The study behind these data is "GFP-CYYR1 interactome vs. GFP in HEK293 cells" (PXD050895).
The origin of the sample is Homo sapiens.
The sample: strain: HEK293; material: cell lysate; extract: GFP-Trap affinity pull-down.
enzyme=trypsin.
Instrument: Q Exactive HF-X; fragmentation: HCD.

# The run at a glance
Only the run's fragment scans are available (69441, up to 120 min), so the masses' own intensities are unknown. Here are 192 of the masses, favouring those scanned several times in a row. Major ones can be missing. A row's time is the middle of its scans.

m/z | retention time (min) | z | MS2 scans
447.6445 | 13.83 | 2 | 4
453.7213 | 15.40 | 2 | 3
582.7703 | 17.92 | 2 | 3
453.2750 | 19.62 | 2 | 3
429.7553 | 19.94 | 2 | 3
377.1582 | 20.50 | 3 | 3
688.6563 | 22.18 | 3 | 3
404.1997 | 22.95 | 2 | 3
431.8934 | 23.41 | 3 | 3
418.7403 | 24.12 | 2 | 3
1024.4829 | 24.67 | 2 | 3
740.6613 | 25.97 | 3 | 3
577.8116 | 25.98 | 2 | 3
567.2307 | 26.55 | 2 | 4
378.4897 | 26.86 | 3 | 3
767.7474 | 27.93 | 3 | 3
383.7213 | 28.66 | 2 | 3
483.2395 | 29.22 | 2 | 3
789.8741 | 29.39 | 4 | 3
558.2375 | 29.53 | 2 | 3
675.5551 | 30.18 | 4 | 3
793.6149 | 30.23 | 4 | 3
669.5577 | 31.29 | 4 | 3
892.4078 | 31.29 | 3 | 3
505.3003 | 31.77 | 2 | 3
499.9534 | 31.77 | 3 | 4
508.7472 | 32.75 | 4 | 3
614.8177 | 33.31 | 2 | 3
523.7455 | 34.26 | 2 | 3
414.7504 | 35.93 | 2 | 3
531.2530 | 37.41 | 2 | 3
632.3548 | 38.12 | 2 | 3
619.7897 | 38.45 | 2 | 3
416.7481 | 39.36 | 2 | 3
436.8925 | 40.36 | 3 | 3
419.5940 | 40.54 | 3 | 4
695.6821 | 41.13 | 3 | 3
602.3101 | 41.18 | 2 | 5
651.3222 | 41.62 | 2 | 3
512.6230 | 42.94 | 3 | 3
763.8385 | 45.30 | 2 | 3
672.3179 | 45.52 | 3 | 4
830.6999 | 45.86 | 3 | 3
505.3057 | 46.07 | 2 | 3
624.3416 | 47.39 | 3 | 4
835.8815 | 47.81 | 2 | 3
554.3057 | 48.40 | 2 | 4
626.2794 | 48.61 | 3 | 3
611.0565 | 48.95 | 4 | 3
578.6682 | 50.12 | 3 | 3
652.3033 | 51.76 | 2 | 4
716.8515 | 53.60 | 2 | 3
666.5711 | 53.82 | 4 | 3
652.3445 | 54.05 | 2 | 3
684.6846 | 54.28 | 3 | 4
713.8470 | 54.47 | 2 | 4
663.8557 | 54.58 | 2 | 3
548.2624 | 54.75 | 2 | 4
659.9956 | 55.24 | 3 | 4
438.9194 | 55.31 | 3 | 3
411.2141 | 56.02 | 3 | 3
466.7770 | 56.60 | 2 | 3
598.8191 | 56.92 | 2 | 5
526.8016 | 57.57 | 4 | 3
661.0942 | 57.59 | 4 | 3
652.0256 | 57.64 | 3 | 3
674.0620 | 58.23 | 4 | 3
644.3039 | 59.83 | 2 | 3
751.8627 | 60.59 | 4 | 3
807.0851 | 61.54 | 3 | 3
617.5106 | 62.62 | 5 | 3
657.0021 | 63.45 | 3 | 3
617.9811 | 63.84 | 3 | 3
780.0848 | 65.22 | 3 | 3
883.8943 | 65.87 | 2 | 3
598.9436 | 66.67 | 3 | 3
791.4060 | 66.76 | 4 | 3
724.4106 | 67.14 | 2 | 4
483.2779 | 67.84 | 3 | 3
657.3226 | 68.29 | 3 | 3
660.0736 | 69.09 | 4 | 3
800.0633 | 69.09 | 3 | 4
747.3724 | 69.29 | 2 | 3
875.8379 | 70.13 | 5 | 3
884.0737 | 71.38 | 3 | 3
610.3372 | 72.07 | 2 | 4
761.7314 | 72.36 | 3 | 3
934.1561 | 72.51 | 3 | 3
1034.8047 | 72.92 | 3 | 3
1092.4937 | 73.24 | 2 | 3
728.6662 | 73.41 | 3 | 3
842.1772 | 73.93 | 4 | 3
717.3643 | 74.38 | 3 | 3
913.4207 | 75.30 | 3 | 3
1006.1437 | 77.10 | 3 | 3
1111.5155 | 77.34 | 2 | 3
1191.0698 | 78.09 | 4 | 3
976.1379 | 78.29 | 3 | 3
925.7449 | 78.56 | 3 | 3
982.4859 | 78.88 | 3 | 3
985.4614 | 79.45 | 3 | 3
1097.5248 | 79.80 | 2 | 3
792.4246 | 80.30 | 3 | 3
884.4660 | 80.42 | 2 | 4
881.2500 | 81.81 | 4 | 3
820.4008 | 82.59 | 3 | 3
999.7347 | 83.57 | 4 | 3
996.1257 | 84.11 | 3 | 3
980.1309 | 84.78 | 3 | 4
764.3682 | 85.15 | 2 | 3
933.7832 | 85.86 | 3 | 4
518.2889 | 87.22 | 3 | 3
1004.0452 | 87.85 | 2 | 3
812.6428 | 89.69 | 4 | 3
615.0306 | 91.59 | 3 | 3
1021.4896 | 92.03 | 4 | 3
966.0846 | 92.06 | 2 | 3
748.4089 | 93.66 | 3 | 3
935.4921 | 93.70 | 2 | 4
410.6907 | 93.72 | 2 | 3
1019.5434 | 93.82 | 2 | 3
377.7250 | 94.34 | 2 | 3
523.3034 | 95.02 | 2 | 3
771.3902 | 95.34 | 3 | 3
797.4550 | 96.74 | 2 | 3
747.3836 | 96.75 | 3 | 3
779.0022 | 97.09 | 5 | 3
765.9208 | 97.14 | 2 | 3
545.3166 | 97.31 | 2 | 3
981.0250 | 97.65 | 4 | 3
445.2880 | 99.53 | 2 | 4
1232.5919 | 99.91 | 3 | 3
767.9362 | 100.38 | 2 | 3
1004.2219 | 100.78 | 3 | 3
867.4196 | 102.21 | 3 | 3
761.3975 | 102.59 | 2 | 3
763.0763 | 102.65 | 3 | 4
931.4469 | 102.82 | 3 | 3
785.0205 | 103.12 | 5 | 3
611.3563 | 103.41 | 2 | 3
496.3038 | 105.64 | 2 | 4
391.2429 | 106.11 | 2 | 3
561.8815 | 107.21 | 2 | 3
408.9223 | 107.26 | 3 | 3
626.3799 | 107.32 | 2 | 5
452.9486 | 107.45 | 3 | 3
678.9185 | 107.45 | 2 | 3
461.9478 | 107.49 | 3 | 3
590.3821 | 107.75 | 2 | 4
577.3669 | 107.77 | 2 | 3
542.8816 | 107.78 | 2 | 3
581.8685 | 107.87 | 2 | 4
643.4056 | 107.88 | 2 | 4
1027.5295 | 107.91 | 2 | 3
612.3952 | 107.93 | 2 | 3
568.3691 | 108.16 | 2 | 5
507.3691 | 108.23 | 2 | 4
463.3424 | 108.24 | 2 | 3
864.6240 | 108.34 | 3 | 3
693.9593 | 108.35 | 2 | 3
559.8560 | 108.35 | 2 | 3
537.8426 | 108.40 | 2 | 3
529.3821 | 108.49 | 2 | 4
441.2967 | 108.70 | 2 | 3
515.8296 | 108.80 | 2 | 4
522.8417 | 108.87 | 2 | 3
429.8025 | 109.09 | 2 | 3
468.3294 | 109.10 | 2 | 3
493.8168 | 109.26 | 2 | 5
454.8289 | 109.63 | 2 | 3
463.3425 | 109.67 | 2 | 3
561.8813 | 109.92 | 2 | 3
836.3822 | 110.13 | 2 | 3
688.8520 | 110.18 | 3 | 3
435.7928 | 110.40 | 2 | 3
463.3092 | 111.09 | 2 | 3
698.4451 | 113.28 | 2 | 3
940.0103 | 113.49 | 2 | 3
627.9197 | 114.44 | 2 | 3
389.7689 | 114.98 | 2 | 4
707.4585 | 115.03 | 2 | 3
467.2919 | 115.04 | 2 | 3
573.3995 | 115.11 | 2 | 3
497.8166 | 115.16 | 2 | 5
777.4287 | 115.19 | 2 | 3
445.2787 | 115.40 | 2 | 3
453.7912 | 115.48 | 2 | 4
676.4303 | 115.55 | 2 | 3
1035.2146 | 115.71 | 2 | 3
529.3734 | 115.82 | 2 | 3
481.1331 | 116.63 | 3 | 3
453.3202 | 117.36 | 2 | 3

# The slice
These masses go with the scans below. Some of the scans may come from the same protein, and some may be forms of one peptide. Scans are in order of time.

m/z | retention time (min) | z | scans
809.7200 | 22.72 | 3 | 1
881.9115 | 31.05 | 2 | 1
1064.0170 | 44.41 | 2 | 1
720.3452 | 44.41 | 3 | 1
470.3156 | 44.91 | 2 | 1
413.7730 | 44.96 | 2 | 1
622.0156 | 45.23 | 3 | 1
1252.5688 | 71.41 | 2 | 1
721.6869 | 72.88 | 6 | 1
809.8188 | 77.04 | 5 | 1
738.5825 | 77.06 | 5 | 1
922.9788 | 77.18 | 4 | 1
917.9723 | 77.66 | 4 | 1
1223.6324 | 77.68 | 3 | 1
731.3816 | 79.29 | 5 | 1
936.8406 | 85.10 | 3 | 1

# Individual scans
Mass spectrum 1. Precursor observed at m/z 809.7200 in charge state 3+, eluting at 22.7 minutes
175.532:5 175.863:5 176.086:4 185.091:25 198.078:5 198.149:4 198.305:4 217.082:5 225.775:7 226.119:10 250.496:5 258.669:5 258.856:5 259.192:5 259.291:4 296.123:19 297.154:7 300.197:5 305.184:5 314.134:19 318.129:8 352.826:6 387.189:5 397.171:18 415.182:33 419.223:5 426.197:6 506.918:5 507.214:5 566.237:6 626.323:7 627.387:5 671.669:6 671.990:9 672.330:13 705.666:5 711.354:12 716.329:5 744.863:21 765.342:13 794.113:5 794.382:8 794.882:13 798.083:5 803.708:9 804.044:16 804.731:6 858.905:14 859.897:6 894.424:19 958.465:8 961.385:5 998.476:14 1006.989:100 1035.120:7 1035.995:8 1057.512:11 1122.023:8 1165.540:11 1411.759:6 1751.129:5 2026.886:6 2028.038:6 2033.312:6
Potential peptides:
- PSETPQAEVGPTGCPHRSGPHSAK 90%
What each peak is: 1006.989 = y20++; 415.182 = b4; 185.091 = b2; 744.863 = y15++; 296.123 = b3-H2O; 314.134 = b3; 894.424 = y18++; 397.171 = b4-H2O; 804.044 = precursor-NH3+++; 998.476 = y20-NH3++; 858.905 = y17++; 794.882 = y16++ M+1; 1057.512 = y21++; 1165.540 = y23++; 226.119 = internal-PQ; 803.708 = precursor-H2O+++; 794.382 = y16++; 958.465 = y19++; 1122.023 = y22++; 318.129 = internal-SET; 297.154 = internal-PQA; 426.197 = internal-PQAE; 217.082 = internal-SE; 387.189 = a4; 305.184 = y3

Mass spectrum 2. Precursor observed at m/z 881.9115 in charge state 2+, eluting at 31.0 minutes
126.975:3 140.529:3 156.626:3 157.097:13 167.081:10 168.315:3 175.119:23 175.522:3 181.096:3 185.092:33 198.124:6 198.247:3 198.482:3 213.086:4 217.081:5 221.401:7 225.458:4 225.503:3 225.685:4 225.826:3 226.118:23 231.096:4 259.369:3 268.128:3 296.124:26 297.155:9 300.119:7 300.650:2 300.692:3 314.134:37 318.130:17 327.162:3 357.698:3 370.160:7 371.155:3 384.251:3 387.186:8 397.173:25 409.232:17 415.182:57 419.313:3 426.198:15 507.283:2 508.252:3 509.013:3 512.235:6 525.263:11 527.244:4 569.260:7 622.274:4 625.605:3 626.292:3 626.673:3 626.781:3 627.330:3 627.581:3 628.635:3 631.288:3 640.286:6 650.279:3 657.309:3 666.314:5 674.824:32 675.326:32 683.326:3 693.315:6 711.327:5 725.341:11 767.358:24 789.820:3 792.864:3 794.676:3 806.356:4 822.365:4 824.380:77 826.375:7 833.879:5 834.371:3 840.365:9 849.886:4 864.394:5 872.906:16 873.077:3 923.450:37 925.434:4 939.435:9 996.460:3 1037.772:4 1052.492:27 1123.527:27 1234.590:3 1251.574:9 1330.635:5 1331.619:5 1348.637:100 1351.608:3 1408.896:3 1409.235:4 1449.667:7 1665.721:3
Against scan 1, the neutral mass is about 664.33 Da lighter. Shared peaks include that scan's b2, b3 and b4. Shifted by that mass, divided by the ion's charge: that scan's y19++ to 626.292 (y12++ here), y20++ to 674.824 (y13++ here), y21++ to 725.341 (y14++ here).
Potential peptides:
- PSETPQAEVGPTGCPHR 99%
What each peak is: 1348.637 = y13; 824.380 = y8; 415.182 = b4; 923.450 = y9; 314.134 = b3; 185.092 = b2; 675.326 = y13++ M+1; 674.824 = y13++; 1123.527 = y11; 1052.492 = y10; 296.124 = b3-H2O; 397.173 = b4-H2O; 767.358 = y7; 226.118 = internal-PQ; 175.119 = y1; 318.130 = internal-SET; 409.232 = y3; 872.906 = precursor-H2O++; 426.198 = internal-PQAE; 157.097 = a2; 525.263 = internal-PQAEV; 725.341 = y14++; 167.081 = b2-H2O; 297.155 = internal-PQA; 939.435 = b9; 840.365 = b8; 1251.574 = b13; 387.186 = a4; 1449.667 = y14; 300.119 = internal-SET-H2O; 569.260 = y5; 640.286 = b6; 198.124 = internal-PQ-CO; 512.235 = b5; 693.315 = b7-H2O; 711.327 = b7; 217.081 = internal-SE; 1331.619 = y13-NH3; 666.314 = y13-NH3++; 1330.635 = y13-H2O; 231.096 = internal-ET; 822.365 = b8-H2O; 622.274 = b6-H2O; 213.086 = internal-ET-H2O; 626.292 = y12++; 996.460 = b10

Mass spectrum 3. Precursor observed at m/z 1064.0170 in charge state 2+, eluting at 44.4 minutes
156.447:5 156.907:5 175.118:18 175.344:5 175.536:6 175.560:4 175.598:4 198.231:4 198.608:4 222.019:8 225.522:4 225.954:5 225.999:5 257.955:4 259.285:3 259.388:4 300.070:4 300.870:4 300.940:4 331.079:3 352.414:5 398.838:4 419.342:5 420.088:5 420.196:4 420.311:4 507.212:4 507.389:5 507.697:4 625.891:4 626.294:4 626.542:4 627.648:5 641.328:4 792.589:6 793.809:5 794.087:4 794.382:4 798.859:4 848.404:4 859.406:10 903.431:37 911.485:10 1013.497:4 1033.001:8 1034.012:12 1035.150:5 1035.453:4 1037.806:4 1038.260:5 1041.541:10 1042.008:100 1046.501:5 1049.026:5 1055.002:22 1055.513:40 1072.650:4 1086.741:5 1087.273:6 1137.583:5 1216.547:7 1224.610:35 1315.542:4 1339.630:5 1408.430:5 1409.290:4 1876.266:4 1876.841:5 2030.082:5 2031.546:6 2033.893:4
Potential peptides:
- TPTNARFDSPESHVGVAWR 99%
What each peak is: 1055.513 = precursor-NH3++; 903.431 = b8; 1224.610 = y11; 1055.002 = precursor-H2O++; 175.118 = y1; 911.485 = y8; 1216.547 = b11; 1137.583 = y10; 1339.630 = y12; 1013.497 = y18++; 798.859 = b15++; 641.328 = b6; 848.404 = b16++

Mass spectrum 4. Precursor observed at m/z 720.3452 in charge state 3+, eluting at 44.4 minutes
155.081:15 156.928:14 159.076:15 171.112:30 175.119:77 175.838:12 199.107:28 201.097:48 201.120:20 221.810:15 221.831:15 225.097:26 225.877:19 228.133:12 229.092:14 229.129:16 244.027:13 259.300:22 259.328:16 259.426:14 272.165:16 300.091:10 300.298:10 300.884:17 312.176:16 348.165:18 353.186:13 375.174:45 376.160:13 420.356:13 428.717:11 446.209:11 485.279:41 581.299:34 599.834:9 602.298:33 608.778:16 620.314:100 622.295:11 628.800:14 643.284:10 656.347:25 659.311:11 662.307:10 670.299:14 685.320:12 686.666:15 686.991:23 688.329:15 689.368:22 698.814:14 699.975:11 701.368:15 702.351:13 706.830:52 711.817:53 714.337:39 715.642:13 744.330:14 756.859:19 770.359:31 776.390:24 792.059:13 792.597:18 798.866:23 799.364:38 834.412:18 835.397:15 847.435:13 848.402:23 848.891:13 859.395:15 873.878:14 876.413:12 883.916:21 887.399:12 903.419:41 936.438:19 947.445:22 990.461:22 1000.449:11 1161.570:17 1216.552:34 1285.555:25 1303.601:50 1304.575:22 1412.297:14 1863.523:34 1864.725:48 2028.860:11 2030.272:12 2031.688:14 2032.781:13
Relative to scan 3, this peptide measures about 31.99 Da heavier. Shared peaks include that scan's b8, b11, b15++, b16++ and y1.
Potential peptides:
- TPTNARFDSPESHVGVAW(+31.99)R 90%
What each peak is: 620.314 = y5; 175.119 = y1; 711.817 = b13-H2O++; 1303.601 = b12; 375.174 = y2-H2O; 903.419 = b8; 714.337 = precursor-H2O+++; 799.364 = b15++ M+1; 1216.552 = b11; 770.359 = b14++; 171.112 = a2; 199.107 = b2; 1285.555 = b12-H2O; 848.402 = b16++; 798.866 = b15++; 990.461 = b9; 883.916 = b17++; 272.165 = a3; 608.778 = b11++; 628.800 = y11++; 702.351 = y6-NH3; 376.160 = y2-NH3; 228.133 = internal-GVA; 446.209 = y3-H2O; 428.717 = y7++; 643.284 = b12-H2O++

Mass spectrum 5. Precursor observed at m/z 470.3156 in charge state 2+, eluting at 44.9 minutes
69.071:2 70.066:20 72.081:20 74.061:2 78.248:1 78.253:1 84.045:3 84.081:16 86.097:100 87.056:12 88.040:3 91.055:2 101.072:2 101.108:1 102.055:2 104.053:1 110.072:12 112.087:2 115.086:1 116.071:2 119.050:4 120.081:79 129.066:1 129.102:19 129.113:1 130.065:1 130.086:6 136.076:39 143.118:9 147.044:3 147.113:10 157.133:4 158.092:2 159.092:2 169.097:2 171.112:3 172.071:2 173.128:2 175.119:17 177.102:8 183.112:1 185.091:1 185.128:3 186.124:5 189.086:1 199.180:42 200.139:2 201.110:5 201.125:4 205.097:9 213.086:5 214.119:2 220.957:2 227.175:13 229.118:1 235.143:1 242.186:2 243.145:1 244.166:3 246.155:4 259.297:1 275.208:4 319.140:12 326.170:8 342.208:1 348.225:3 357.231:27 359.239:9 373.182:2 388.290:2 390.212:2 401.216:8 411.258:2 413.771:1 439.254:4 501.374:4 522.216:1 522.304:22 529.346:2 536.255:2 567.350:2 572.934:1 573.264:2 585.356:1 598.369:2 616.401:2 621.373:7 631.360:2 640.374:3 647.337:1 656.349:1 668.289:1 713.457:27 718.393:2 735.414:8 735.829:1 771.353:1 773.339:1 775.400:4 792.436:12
Potential peptides:
- ILPDILKK 99%
What each peak is: 86.097 = imm. L/I; 199.180 = a2; 713.457 = y6; 357.231 = y6++; 70.066 = imm. P; 129.102 = y1-H2O; 84.081 = imm. K-NH3; 227.175 = b2; 147.113 = y1; 326.170 = internal-LPD; 130.086 = y1-NH3; 439.254 = b4; 275.208 = y2; 501.374 = y4; 348.225 = y6-H2O++; 88.040 = imm. D; 388.290 = y3; 616.401 = y5; 411.258 = a4; 567.350 = internal-PDILK; 101.108 = imm. K; 413.771 = y7++

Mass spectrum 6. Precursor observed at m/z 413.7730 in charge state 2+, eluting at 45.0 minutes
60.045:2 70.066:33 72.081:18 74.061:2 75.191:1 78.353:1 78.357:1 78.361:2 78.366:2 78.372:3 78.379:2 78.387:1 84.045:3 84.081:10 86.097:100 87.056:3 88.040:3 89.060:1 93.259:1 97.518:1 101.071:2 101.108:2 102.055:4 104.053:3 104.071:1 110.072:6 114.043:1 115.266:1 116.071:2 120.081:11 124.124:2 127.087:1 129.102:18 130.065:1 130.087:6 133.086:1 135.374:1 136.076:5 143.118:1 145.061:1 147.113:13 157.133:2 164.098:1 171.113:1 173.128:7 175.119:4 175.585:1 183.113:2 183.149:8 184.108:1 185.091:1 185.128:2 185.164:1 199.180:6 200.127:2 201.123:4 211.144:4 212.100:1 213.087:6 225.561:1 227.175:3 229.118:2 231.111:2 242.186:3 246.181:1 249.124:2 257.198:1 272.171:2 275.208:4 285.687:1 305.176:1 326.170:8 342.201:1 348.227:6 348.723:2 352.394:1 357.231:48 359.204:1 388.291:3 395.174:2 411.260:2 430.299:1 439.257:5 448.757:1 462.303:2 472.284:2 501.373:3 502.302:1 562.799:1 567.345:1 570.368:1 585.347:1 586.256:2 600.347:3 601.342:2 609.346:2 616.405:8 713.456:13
Compared with scan 5, the neutral mass is about 113.09 Da lighter. Shared peaks include that scan's y1, y2, y3, y4, y5, y6 and y6++. Moved by the same mass: scan 5's b4 to 326.170 (b3 here).
Potential peptides:
- LPDILKK 99%
What each peak is: 86.097 = imm. L/I; 357.231 = y6++; 70.066 = imm. P; 129.102 = y1-H2O; 147.113 = y1; 713.456 = y6; 84.081 = imm. K-NH3; 326.170 = b3; 183.149 = a2; 616.405 = y5; 213.087 = internal-PD; 199.180 = internal-IL-CO; 348.227 = y6-H2O++; 130.087 = y1-NH3; 439.257 = b4; 201.123 = internal-DI-CO; 211.144 = b2; 275.208 = y2; 501.373 = y4; 242.186 = internal-LK; 388.291 = y3; 227.175 = internal-IL; 88.040 = imm. D; 348.723 = y6-NH3++; 101.108 = imm. K; 229.118 = internal-DI; 411.260 = a4; 185.091 = internal-PD-CO; 257.198 = y2-H2O; 342.201 = internal-DIL

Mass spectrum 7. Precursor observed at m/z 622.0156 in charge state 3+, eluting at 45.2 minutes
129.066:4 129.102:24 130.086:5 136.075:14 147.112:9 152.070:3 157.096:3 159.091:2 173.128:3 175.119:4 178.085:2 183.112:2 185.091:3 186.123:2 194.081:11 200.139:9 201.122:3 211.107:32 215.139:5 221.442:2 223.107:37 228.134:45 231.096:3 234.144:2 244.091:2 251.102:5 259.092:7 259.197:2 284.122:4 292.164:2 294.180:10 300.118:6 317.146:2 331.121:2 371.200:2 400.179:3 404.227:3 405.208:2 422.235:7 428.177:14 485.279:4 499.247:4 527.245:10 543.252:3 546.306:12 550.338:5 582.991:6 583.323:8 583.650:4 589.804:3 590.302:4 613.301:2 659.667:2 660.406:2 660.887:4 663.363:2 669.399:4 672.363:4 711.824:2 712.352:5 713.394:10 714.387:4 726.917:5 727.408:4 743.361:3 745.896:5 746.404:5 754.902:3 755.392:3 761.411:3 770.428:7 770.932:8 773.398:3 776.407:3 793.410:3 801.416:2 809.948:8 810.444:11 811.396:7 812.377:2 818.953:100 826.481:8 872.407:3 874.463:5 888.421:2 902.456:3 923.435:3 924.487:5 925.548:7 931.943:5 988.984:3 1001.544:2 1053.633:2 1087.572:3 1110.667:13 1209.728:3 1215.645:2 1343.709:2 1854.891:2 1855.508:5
Potential peptides:
- VQPSDQVGKVIYKQFK 99%
What each peak is: 818.953 = y14++; 228.134 = b2; 211.107 = b2-NH3; 129.102 = y1-H2O; 428.177 = internal-QPSD; 136.075 = imm. Y; 1110.667 = y9; 546.306 = y14+++; 810.444 = y14-NH3++; 527.245 = b5; 294.180 = y2; 713.394 = y5; 200.139 = a2; 147.112 = y1; 770.932 = y13++ M+1; 809.948 = y14-H2O++; 826.481 = y6; 770.428 = y13++; 925.548 = y7; 422.235 = y3; 811.396 = b8; 300.118 = internal-PSD; 726.917 = y12++; 550.338 = y4; 130.086 = y1-NH3; 874.463 = y15-NH3++; 669.399 = y11++; 660.887 = y11-NH3++; 499.247 = a5; 185.091 = internal-PS; 404.227 = y3-H2O; 400.179 = internal-DQVG; 157.096 = internal-VG; 1209.728 = y10; 405.208 = y3-NH3; 244.091 = internal-DQ; 186.123 = internal-GK; 292.164 = internal-YK; 1053.633 = y8
Another precursor seems to contribute: SYEEISDDERFKIETVGDHSK, 4+, precursor 621.79. Ions: 234.144 = y2; 251.102 = b2; 371.200 = y3; 543.252 = y5; 743.361 = y7; 872.407 = y8

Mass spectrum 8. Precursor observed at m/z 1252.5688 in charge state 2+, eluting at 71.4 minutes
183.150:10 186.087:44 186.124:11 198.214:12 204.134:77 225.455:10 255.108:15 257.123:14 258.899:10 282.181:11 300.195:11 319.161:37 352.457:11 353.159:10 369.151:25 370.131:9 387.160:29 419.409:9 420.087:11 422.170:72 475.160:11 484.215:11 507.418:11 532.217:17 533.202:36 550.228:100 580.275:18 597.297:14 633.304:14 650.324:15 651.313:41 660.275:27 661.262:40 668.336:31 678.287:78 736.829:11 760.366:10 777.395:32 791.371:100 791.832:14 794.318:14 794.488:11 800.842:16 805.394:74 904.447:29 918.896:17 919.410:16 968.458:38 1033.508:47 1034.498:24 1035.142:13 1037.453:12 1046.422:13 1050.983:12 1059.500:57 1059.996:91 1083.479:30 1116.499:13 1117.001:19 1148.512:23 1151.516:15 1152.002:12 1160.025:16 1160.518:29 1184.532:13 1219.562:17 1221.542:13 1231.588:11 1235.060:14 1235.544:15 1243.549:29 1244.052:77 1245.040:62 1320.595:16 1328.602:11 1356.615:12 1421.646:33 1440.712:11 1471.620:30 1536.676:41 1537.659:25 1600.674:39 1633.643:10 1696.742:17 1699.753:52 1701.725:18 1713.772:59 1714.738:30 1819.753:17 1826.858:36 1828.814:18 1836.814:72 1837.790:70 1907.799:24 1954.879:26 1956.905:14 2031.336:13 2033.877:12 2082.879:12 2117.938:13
Potential peptides:
- NASNPLAHYDTTADEILQQCDGK 99%
What each peak is: 550.228 = y5; 791.371 = y7; 1059.996 = y19++ M+1; 678.287 = y6; 204.134 = y2; 1244.052 = precursor-NH3++; 805.394 = b8; 422.170 = y4; 1836.814 = y16; 1713.772 = b16; 1059.500 = y19++; 1699.753 = y15; 1033.508 = y9; 186.087 = b2; 651.313 = b7-NH3; 1536.676 = y14; 661.262 = y6-NH3; 1600.674 = b15; 968.458 = b9; 319.161 = y3; 1826.858 = b17; 533.202 = y5-NH3; 1421.646 = y13; 777.395 = a8; 668.336 = b7; 1083.479 = b10; 1471.620 = b14; 1160.518 = y21++ M+1; 387.160 = b4; 904.447 = y8; 1243.549 = precursor-H2O++; 660.275 = y6-H2O; 1954.879 = b18; 369.151 = b4-H2O; 1148.512 = y10; 1117.001 = y20++ M+1; 580.275 = b6-NH3; 532.217 = y5-H2O; 1219.562 = y11; 918.896 = y16++; 1696.742 = b16-NH3; 1819.753 = y16-NH3; 1320.595 = y12; 800.842 = b15++; 1160.025 = y21++; 255.108 = b3-H2O; 1151.516 = y21-NH3++; 650.324 = b7-H2O; 257.123 = internal-QQ; 597.297 = b6; 791.832 = b15-H2O++; 1184.532 = b11; 2117.938 = y19; 1116.499 = y20++; 1050.983 = y19-NH3++; 1356.615 = b13; 475.160 = internal-QQCD; 484.215 = b5; 282.181 = internal-PLA; 186.124 = y2-H2O; 370.131 = b4-NH3

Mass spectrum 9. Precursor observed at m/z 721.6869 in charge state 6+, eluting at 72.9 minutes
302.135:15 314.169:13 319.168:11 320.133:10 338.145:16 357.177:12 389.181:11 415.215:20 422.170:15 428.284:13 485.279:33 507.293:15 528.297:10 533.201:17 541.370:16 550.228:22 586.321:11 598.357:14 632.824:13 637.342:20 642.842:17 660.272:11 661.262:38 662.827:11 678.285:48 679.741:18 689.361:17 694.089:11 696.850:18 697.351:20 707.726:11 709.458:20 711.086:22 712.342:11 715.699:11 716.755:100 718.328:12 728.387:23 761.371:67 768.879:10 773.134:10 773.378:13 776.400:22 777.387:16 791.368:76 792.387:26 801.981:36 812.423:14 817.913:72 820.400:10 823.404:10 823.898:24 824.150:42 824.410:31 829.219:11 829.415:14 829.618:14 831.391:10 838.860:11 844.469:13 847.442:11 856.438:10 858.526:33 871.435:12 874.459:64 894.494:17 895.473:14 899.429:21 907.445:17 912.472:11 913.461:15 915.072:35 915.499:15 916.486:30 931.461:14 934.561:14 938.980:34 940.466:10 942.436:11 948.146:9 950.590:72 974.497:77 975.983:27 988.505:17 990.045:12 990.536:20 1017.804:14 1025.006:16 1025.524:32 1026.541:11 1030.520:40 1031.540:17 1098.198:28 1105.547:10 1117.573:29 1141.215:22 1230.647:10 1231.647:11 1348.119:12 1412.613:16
Against scan 8, this peptide measures about 1820.95 Da heavier. The peaks in common include that scan's y4, y5, y6 and y7.
Potential peptides:
- LKNEIPNSHILDQYRNASNPLAHYDTTADEILQQCDGK 60%
What each peak is: 791.368 = y7; 678.285 = y6; 661.262 = y6-NH3; 1098.198 = b29+++; 1141.215 = b30+++; 550.228 = y5; 533.201 = y5-NH3; 422.170 = y4; 302.135 = y3-NH3; 598.357 = b5; 660.272 = y6-H2O

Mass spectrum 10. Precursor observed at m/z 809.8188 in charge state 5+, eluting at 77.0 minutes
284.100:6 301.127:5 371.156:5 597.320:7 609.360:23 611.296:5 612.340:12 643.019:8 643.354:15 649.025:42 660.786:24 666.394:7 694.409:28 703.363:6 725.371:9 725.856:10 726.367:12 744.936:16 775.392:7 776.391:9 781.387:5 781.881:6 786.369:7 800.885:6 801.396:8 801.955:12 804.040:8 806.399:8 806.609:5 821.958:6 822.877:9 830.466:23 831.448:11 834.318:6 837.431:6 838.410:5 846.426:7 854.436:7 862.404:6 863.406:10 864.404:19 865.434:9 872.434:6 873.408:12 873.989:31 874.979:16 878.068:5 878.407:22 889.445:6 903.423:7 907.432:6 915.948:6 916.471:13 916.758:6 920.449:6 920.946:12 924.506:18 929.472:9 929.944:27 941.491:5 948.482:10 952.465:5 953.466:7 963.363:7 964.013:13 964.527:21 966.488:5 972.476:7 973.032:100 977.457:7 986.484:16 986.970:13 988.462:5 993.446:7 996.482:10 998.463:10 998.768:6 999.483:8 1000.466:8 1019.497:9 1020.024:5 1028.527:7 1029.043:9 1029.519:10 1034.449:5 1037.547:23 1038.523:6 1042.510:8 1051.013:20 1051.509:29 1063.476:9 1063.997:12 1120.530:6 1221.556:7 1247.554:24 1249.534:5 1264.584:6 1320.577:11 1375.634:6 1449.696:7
Potential peptides:
- M(+15.99)IEDAERDGTLKPGDTIIEPTSGNTGIGLALAAAVRGYR 90%
What each peak is: 973.032 = y20++; 649.025 = y20+++; 873.989 = y18++; 1051.509 = b19++ M+1; 694.409 = y14++; 929.944 = b17++; 1247.554 = b11; 609.360 = y12++; 830.466 = y17++; 1037.547 = y21++; 964.527 = y20-NH3++; 1051.013 = b19++; 864.404 = b16-H2O++; 924.506 = y19++; 744.936 = y15++; 986.484 = b18++; 920.946 = b17-H2O++; 801.955 = y16++; 873.408 = b16++; 822.877 = b15++; 1029.043 = y21-NH3++; 597.320 = internal-PGDTII; 821.958 = y17-NH3++; 1375.634 = b12; 371.156 = internal-PGDT

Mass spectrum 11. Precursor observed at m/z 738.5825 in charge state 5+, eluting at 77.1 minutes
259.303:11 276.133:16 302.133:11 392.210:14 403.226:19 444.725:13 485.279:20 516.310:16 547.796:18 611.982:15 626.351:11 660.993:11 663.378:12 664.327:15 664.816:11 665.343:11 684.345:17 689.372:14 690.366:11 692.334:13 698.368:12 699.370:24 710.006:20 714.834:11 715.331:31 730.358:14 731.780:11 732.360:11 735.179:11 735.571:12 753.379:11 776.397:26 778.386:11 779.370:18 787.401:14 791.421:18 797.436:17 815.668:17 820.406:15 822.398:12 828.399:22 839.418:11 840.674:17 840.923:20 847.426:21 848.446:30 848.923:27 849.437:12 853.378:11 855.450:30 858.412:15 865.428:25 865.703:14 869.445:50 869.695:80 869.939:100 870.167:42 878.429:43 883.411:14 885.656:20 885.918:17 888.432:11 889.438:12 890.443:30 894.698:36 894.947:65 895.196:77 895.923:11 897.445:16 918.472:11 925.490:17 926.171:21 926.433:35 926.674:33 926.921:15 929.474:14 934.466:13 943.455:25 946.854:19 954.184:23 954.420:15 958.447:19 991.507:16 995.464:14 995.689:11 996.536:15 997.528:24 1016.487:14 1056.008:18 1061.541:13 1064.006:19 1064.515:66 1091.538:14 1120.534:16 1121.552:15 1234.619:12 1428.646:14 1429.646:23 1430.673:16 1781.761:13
Potential peptides:
- LTDTLGRLSHILEMDHFALVVHEQIQYHSTGK 90%
What each peak is: 855.450 = y15++; 848.446 = b15++; 997.528 = y17++; 403.226 = b11+++; 547.796 = b10++; 684.345 = b18+++; 1120.534 = y19++; 820.406 = y7; 664.327 = y11++; 392.210 = y4; 1061.541 = y9; 692.334 = y6; 735.179 = precursor-NH3^5; 665.343 = y17+++

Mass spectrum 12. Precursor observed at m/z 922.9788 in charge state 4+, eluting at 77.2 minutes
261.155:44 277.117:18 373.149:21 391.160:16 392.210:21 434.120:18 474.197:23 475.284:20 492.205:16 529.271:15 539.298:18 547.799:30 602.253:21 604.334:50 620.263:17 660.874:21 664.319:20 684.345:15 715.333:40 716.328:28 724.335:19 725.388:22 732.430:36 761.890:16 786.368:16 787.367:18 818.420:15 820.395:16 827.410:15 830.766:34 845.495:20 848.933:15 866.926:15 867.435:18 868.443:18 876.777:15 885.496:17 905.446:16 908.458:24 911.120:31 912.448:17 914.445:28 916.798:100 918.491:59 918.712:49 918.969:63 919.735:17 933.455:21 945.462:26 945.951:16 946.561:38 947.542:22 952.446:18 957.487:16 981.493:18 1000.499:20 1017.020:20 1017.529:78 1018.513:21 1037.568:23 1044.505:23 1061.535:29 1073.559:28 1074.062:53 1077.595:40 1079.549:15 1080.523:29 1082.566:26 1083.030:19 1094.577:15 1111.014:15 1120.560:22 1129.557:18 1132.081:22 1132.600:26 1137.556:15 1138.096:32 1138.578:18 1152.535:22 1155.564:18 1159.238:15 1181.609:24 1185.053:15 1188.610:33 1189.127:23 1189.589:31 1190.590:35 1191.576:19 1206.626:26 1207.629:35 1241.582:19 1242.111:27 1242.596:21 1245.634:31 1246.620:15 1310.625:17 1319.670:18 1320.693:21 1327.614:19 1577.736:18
The same neutral mass as scan 11, at another charge and at about the same time. Shared peaks include scan 11's b10++, b18+++, y4, y7, y9, y11++ and y19++.
Potential peptides:
- LTDTLGRLSHILEMDHFALVVHEQIQYHSTGK 90%
What each peak is: 1017.529 = b18-NH3++; 918.969 = precursor-NH3++++ M+1; 918.491 = precursor-H2O++++; 1074.062 = b19-NH3++; 604.334 = b11++; 918.712 = precursor-NH3++++; 1190.590 = y10; 547.799 = b10++; 1061.535 = y9; 1073.559 = b19-H2O++; 1082.566 = b19++; 908.458 = b16-NH3++; 1181.609 = b31+++; 1044.505 = y9-NH3; 1120.560 = y19++; 725.388 = b13++; 1132.081 = b20++; 392.210 = y4; 933.455 = y8; 660.874 = b12++; 1017.020 = b18-H2O++; 664.319 = y11++; 1241.582 = y21++; 1327.614 = y11; 539.298 = b10-NH3++; 981.493 = b17-H2O++; 1310.625 = y11-NH3; 820.395 = y7; 1094.577 = b10; 529.271 = y5; 684.345 = b18+++; 1185.053 = y20++; 876.777 = b23+++

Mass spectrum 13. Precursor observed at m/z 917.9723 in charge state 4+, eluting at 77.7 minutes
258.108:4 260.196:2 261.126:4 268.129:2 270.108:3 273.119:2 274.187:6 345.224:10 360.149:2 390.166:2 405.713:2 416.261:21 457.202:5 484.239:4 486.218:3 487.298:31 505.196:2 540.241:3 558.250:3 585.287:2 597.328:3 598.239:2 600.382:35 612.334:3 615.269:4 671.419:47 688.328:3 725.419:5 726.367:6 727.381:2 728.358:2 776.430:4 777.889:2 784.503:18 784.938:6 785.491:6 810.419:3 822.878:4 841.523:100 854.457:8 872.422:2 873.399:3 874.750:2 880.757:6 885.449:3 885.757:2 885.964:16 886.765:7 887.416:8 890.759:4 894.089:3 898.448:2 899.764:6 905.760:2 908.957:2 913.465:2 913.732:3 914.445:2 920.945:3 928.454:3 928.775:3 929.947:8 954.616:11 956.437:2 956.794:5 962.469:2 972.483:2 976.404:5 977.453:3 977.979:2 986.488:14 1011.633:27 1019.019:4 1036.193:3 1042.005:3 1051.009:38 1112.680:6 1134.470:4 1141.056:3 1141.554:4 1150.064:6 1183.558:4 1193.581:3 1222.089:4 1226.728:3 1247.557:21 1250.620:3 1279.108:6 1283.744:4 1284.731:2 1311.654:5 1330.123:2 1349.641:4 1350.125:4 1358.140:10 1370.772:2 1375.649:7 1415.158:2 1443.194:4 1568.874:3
Relative to scan 10, the neutral mass is about 376.20 Da lighter. Shared peaks include scan 10's b11, b12, b15++, b16++, b17++, b18++ and b19++. Moved by the same mass, divided by the ion's charge: scan 10's y20++ to 784.938 (y17++ here).
Potential peptides:
- M(+15.99)IEDAERDGTLKPGDTIIEPTSGNTGIGLALAAAVR 99%
What each peak is: 841.523 = y9; 671.419 = y7; 1051.009 = b19++; 600.382 = y6; 487.298 = y5; 1011.633 = y11; 416.261 = y4; 1247.557 = b11; 784.503 = y8; 986.488 = b18++; 954.616 = y10; 1358.140 = b26++; 345.224 = y3; 929.947 = b17++; 1375.649 = b12; 784.938 = y17++; 1112.680 = y12; 1279.108 = b24++; 274.187 = y2; 1150.064 = b21++; 976.404 = b8; 457.202 = internal-PTSGN; 1311.654 = b12-CH4SO; 484.239 = internal-PGDTI; 1141.554 = b21-NH3++; 1349.641 = b26-NH3++; 822.878 = b15++; 1222.089 = b23++; 1443.194 = b28++; 261.126 = b2; 1183.558 = b11-CH4SO; 776.430 = y17-NH3++; 1283.744 = y14; 1134.470 = b10; 688.328 = b12++; 558.250 = internal-PTSGNT; 1193.581 = b22++; 1042.005 = b19-H2O++; 1141.056 = b21-H2O++; 873.399 = b16++; 920.945 = b17-H2O++; 597.328 = internal-PGDTII; 1226.728 = y13; 270.108 = internal-PGD; 1568.874 = y17; 913.465 = precursor-H2O++++; 273.119 = internal-GNT; 390.166 = b3; 1370.772 = y15; 962.469 = b28+++; 505.196 = b4; 977.979 = b18-NH3++; 905.760 = b26+++; 360.149 = internal-TSGN

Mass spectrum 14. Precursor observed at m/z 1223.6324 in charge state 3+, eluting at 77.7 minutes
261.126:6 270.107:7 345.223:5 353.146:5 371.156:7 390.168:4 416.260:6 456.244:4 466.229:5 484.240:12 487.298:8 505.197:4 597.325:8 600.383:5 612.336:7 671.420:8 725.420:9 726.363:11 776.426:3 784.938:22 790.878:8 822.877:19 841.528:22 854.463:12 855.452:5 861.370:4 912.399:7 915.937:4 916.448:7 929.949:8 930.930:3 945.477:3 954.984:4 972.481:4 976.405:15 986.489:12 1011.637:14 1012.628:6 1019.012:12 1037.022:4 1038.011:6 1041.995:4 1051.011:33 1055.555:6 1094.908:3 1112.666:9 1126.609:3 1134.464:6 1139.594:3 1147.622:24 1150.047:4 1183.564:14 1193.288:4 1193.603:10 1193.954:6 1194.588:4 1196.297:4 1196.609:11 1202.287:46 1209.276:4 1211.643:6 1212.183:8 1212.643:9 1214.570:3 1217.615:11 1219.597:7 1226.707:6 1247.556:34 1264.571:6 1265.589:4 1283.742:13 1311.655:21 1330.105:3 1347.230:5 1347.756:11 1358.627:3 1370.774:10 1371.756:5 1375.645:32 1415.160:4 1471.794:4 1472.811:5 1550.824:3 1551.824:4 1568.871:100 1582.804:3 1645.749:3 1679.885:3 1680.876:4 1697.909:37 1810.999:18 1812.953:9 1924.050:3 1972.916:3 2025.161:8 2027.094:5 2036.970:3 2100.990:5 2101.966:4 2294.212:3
Same neutral mass as scan 13, at another charge and at about the same time. Recurring here: scan 13's y9, y11, y12, y13, y14, y15, y17 and y17++.
Potential peptides:
- M(+15.99)IEDAERDGTLKPGDTIIEPTSGNTGIGLALAAAVR 99%
What each peak is: 1568.871 = y17; 1202.287 = precursor-CH4SO+++; 1697.909 = y18; 1247.556 = b11; 1051.011 = b19++; 1375.645 = b12; 1147.622 = y24++; 841.528 = y9; 784.938 = y17++; 1311.655 = b12-CH4SO; 822.877 = b15++; 1810.999 = y19; 976.405 = b8; 1011.637 = y11; 1283.742 = y14; 986.489 = b18++; 484.240 = internal-PGDTI; 1217.615 = precursor-H2O+++; 1370.774 = y15; 1112.666 = y12; 487.298 = y5; 597.325 = internal-PGDTII; 929.949 = b17++; 671.420 = y7; 2025.161 = y21; 912.399 = b8-CH4SO; 270.107 = internal-PGD; 371.156 = internal-PGDT; 1134.464 = b10; 1226.707 = y13; 416.260 = y4; 261.126 = b2; 600.383 = y6; 1347.230 = y28++; 2100.990 = b19; 345.223 = y3; 1680.876 = y18-NH3; 1551.824 = y17-NH3; 1471.794 = y16; 1041.995 = b19-H2O++; 390.168 = b3; 1150.047 = b21++; 505.197 = b4; 861.370 = b7; 776.426 = y17-NH3++; 1358.627 = b12-NH3; 1679.885 = y18-H2O; 2294.212 = y24; 1582.804 = b31-H2O++; 1924.050 = y20

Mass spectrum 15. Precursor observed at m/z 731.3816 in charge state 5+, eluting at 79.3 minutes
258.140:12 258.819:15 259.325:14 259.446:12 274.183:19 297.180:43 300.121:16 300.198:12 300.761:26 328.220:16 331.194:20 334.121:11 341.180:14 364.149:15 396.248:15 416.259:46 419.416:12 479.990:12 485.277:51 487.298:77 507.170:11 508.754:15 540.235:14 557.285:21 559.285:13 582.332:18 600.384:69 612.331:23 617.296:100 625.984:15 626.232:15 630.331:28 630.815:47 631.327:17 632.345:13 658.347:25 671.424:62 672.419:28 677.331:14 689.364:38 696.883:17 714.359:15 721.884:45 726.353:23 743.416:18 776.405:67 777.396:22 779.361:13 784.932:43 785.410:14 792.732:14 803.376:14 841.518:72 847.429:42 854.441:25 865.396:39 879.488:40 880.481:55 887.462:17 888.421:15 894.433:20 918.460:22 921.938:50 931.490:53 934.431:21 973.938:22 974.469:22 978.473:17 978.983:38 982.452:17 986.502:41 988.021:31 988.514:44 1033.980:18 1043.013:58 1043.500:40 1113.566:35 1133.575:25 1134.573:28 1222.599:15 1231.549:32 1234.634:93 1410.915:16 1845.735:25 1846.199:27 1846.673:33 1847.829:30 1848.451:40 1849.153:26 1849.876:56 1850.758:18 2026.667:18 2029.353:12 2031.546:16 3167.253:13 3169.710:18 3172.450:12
Compared with scan 13, the neutral mass is about 15.99 Da lighter. The peaks in common include that scan's y2, y4, y5, y6, y7, y9 and y17++. Moved by the same mass, divided by the ion's charge: scan 13's b11 to 1231.549, b16++ to 865.396, b17++ to 921.938, b18++ to 978.473, b19++ to 1043.013.
Potential peptides:
- MIEDAERDGTLKPGDTIIEPTSGNTGIGLALAAAVR 90%
What each peak is: 487.298 = y5; 841.518 = y9; 600.384 = y6; 671.424 = y7; 1043.013 = b19++; 921.938 = b17++; 416.259 = y4; 784.932 = y17++; 879.488 = y27+++; 865.396 = b16++; 978.983 = b18++ M+1; 1231.549 = b11; 274.183 = y2; 1033.980 = b19-H2O++; 978.473 = b18++; 328.220 = internal-TII

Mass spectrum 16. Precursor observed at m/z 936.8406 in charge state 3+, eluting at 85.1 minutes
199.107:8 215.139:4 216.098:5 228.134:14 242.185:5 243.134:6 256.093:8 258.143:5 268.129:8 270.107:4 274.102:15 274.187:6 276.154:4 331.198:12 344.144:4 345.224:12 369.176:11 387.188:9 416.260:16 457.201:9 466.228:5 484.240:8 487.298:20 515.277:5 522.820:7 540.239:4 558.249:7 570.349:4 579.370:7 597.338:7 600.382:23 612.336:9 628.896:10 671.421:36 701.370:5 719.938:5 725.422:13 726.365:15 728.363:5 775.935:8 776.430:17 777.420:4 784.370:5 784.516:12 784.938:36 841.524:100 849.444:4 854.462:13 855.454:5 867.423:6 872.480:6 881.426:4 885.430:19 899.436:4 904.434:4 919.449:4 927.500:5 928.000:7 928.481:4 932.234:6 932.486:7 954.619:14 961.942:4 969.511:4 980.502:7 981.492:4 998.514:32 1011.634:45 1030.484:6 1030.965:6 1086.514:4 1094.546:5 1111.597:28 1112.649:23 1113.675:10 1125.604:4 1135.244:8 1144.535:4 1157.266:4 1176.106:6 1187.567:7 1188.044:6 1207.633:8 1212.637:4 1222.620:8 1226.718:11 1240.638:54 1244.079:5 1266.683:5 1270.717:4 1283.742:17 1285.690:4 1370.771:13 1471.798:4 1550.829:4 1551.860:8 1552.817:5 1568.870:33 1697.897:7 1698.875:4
Relative to scan 15, the neutral mass is about 844.37 Da lighter. Shared peaks include that scan's y2, y4, y5, y6, y7, y9 and y17++. Moved by the same mass: that scan's b11 to 387.188 (b4 here).
Potential peptides:
- DGTLKPGDTIIEPTSGNTGIGLALAAAVR 99%
What each peak is: 841.524 = y9; 1240.638 = b12; 1011.634 = y11; 784.938 = y17++; 671.421 = y7; 1568.870 = y17; 998.514 = b10; 1111.597 = b11; 600.382 = y6; 487.298 = y5; 885.430 = b9; 776.430 = y17-NH3++; 1283.742 = y14; 416.260 = y4; 274.102 = b3; 228.134 = internal-GIG; 1370.771 = y15; 345.224 = y3; 1226.718 = y13; 369.176 = b4-H2O; 457.201 = internal-PTSGN; 612.336 = b6; 387.188 = b4; 484.240 = internal-PGDTI; 199.107 = internal-PT; 256.093 = b3-H2O; 1551.860 = y17-NH3; 1222.620 = b12-H2O; 775.935 = y17-H2O++; 558.249 = internal-PTSGNT; 980.502 = b10-H2O; 1697.897 = y18; 243.134 = internal-IE; 274.187 = y2; 867.423 = b9-H2O; 258.143 = b5++; 515.277 = b5; 242.185 = internal-LK; 216.098 = internal-NT; 981.492 = b10-NH3; 919.449 = b19-NH3++; 270.107 = internal-PGD; 215.139 = internal-TL; 899.436 = b18++; 1212.637 = a12

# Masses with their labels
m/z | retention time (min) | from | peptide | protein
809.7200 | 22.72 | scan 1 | PSETPQAEVGPTGCPHRSGPHSAK | CBS
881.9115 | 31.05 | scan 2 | PSETPQAEVGPTGCPHR | CBS
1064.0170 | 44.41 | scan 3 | TPTNARFDSPESHVGVAWR | CBS
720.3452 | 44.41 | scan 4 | TPTNARFDSPESHVGVAW(+31.99)R | CBS
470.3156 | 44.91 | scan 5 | ILPDILKK | CBS
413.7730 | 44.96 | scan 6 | LPDILKK | CBS
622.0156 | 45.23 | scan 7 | VQPSDQVGKVIYKQFK | CBS
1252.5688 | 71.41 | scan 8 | NASNPLAHYDTTADEILQQCDGK | CBS
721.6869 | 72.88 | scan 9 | LKNEIPNSHILDQYRNASNPLAHYDTTADEILQQCDGK (uncertain) | CBS, if the peptide is right
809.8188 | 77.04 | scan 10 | M(+15.99)IEDAERDGTLKPGDTIIEPTSGNTGIGLALAAAVRGYR | CBS
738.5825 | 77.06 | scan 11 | LTDTLGRLSHILEMDHFALVVHEQIQYHSTGK | CBS
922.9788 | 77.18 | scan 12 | LTDTLGRLSHILEMDHFALVVHEQIQYHSTGK | CBS
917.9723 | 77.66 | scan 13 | M(+15.99)IEDAERDGTLKPGDTIIEPTSGNTGIGLALAAAVR | CBS
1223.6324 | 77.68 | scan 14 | M(+15.99)IEDAERDGTLKPGDTIIEPTSGNTGIGLALAAAVR | CBS
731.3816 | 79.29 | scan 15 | MIEDAERDGTLKPGDTIIEPTSGNTGIGLALAAAVR | CBS
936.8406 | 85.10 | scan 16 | DGTLKPGDTIIEPTSGNTGIGLALAAAVR | CBS

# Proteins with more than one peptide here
- Scans 1, 2, 3, 4, 5, 6, 7, 8, 10, 11, 12, 13, 14, 15 and 16: 11 peptides of Cystathionine beta-synthase (CBS, P35520). These scans cover residues 2-25, 76-83, 126-164, 191-209, 225-247, 473-488 and 492-523 of its 551 residues. Scan 9 may belong here too.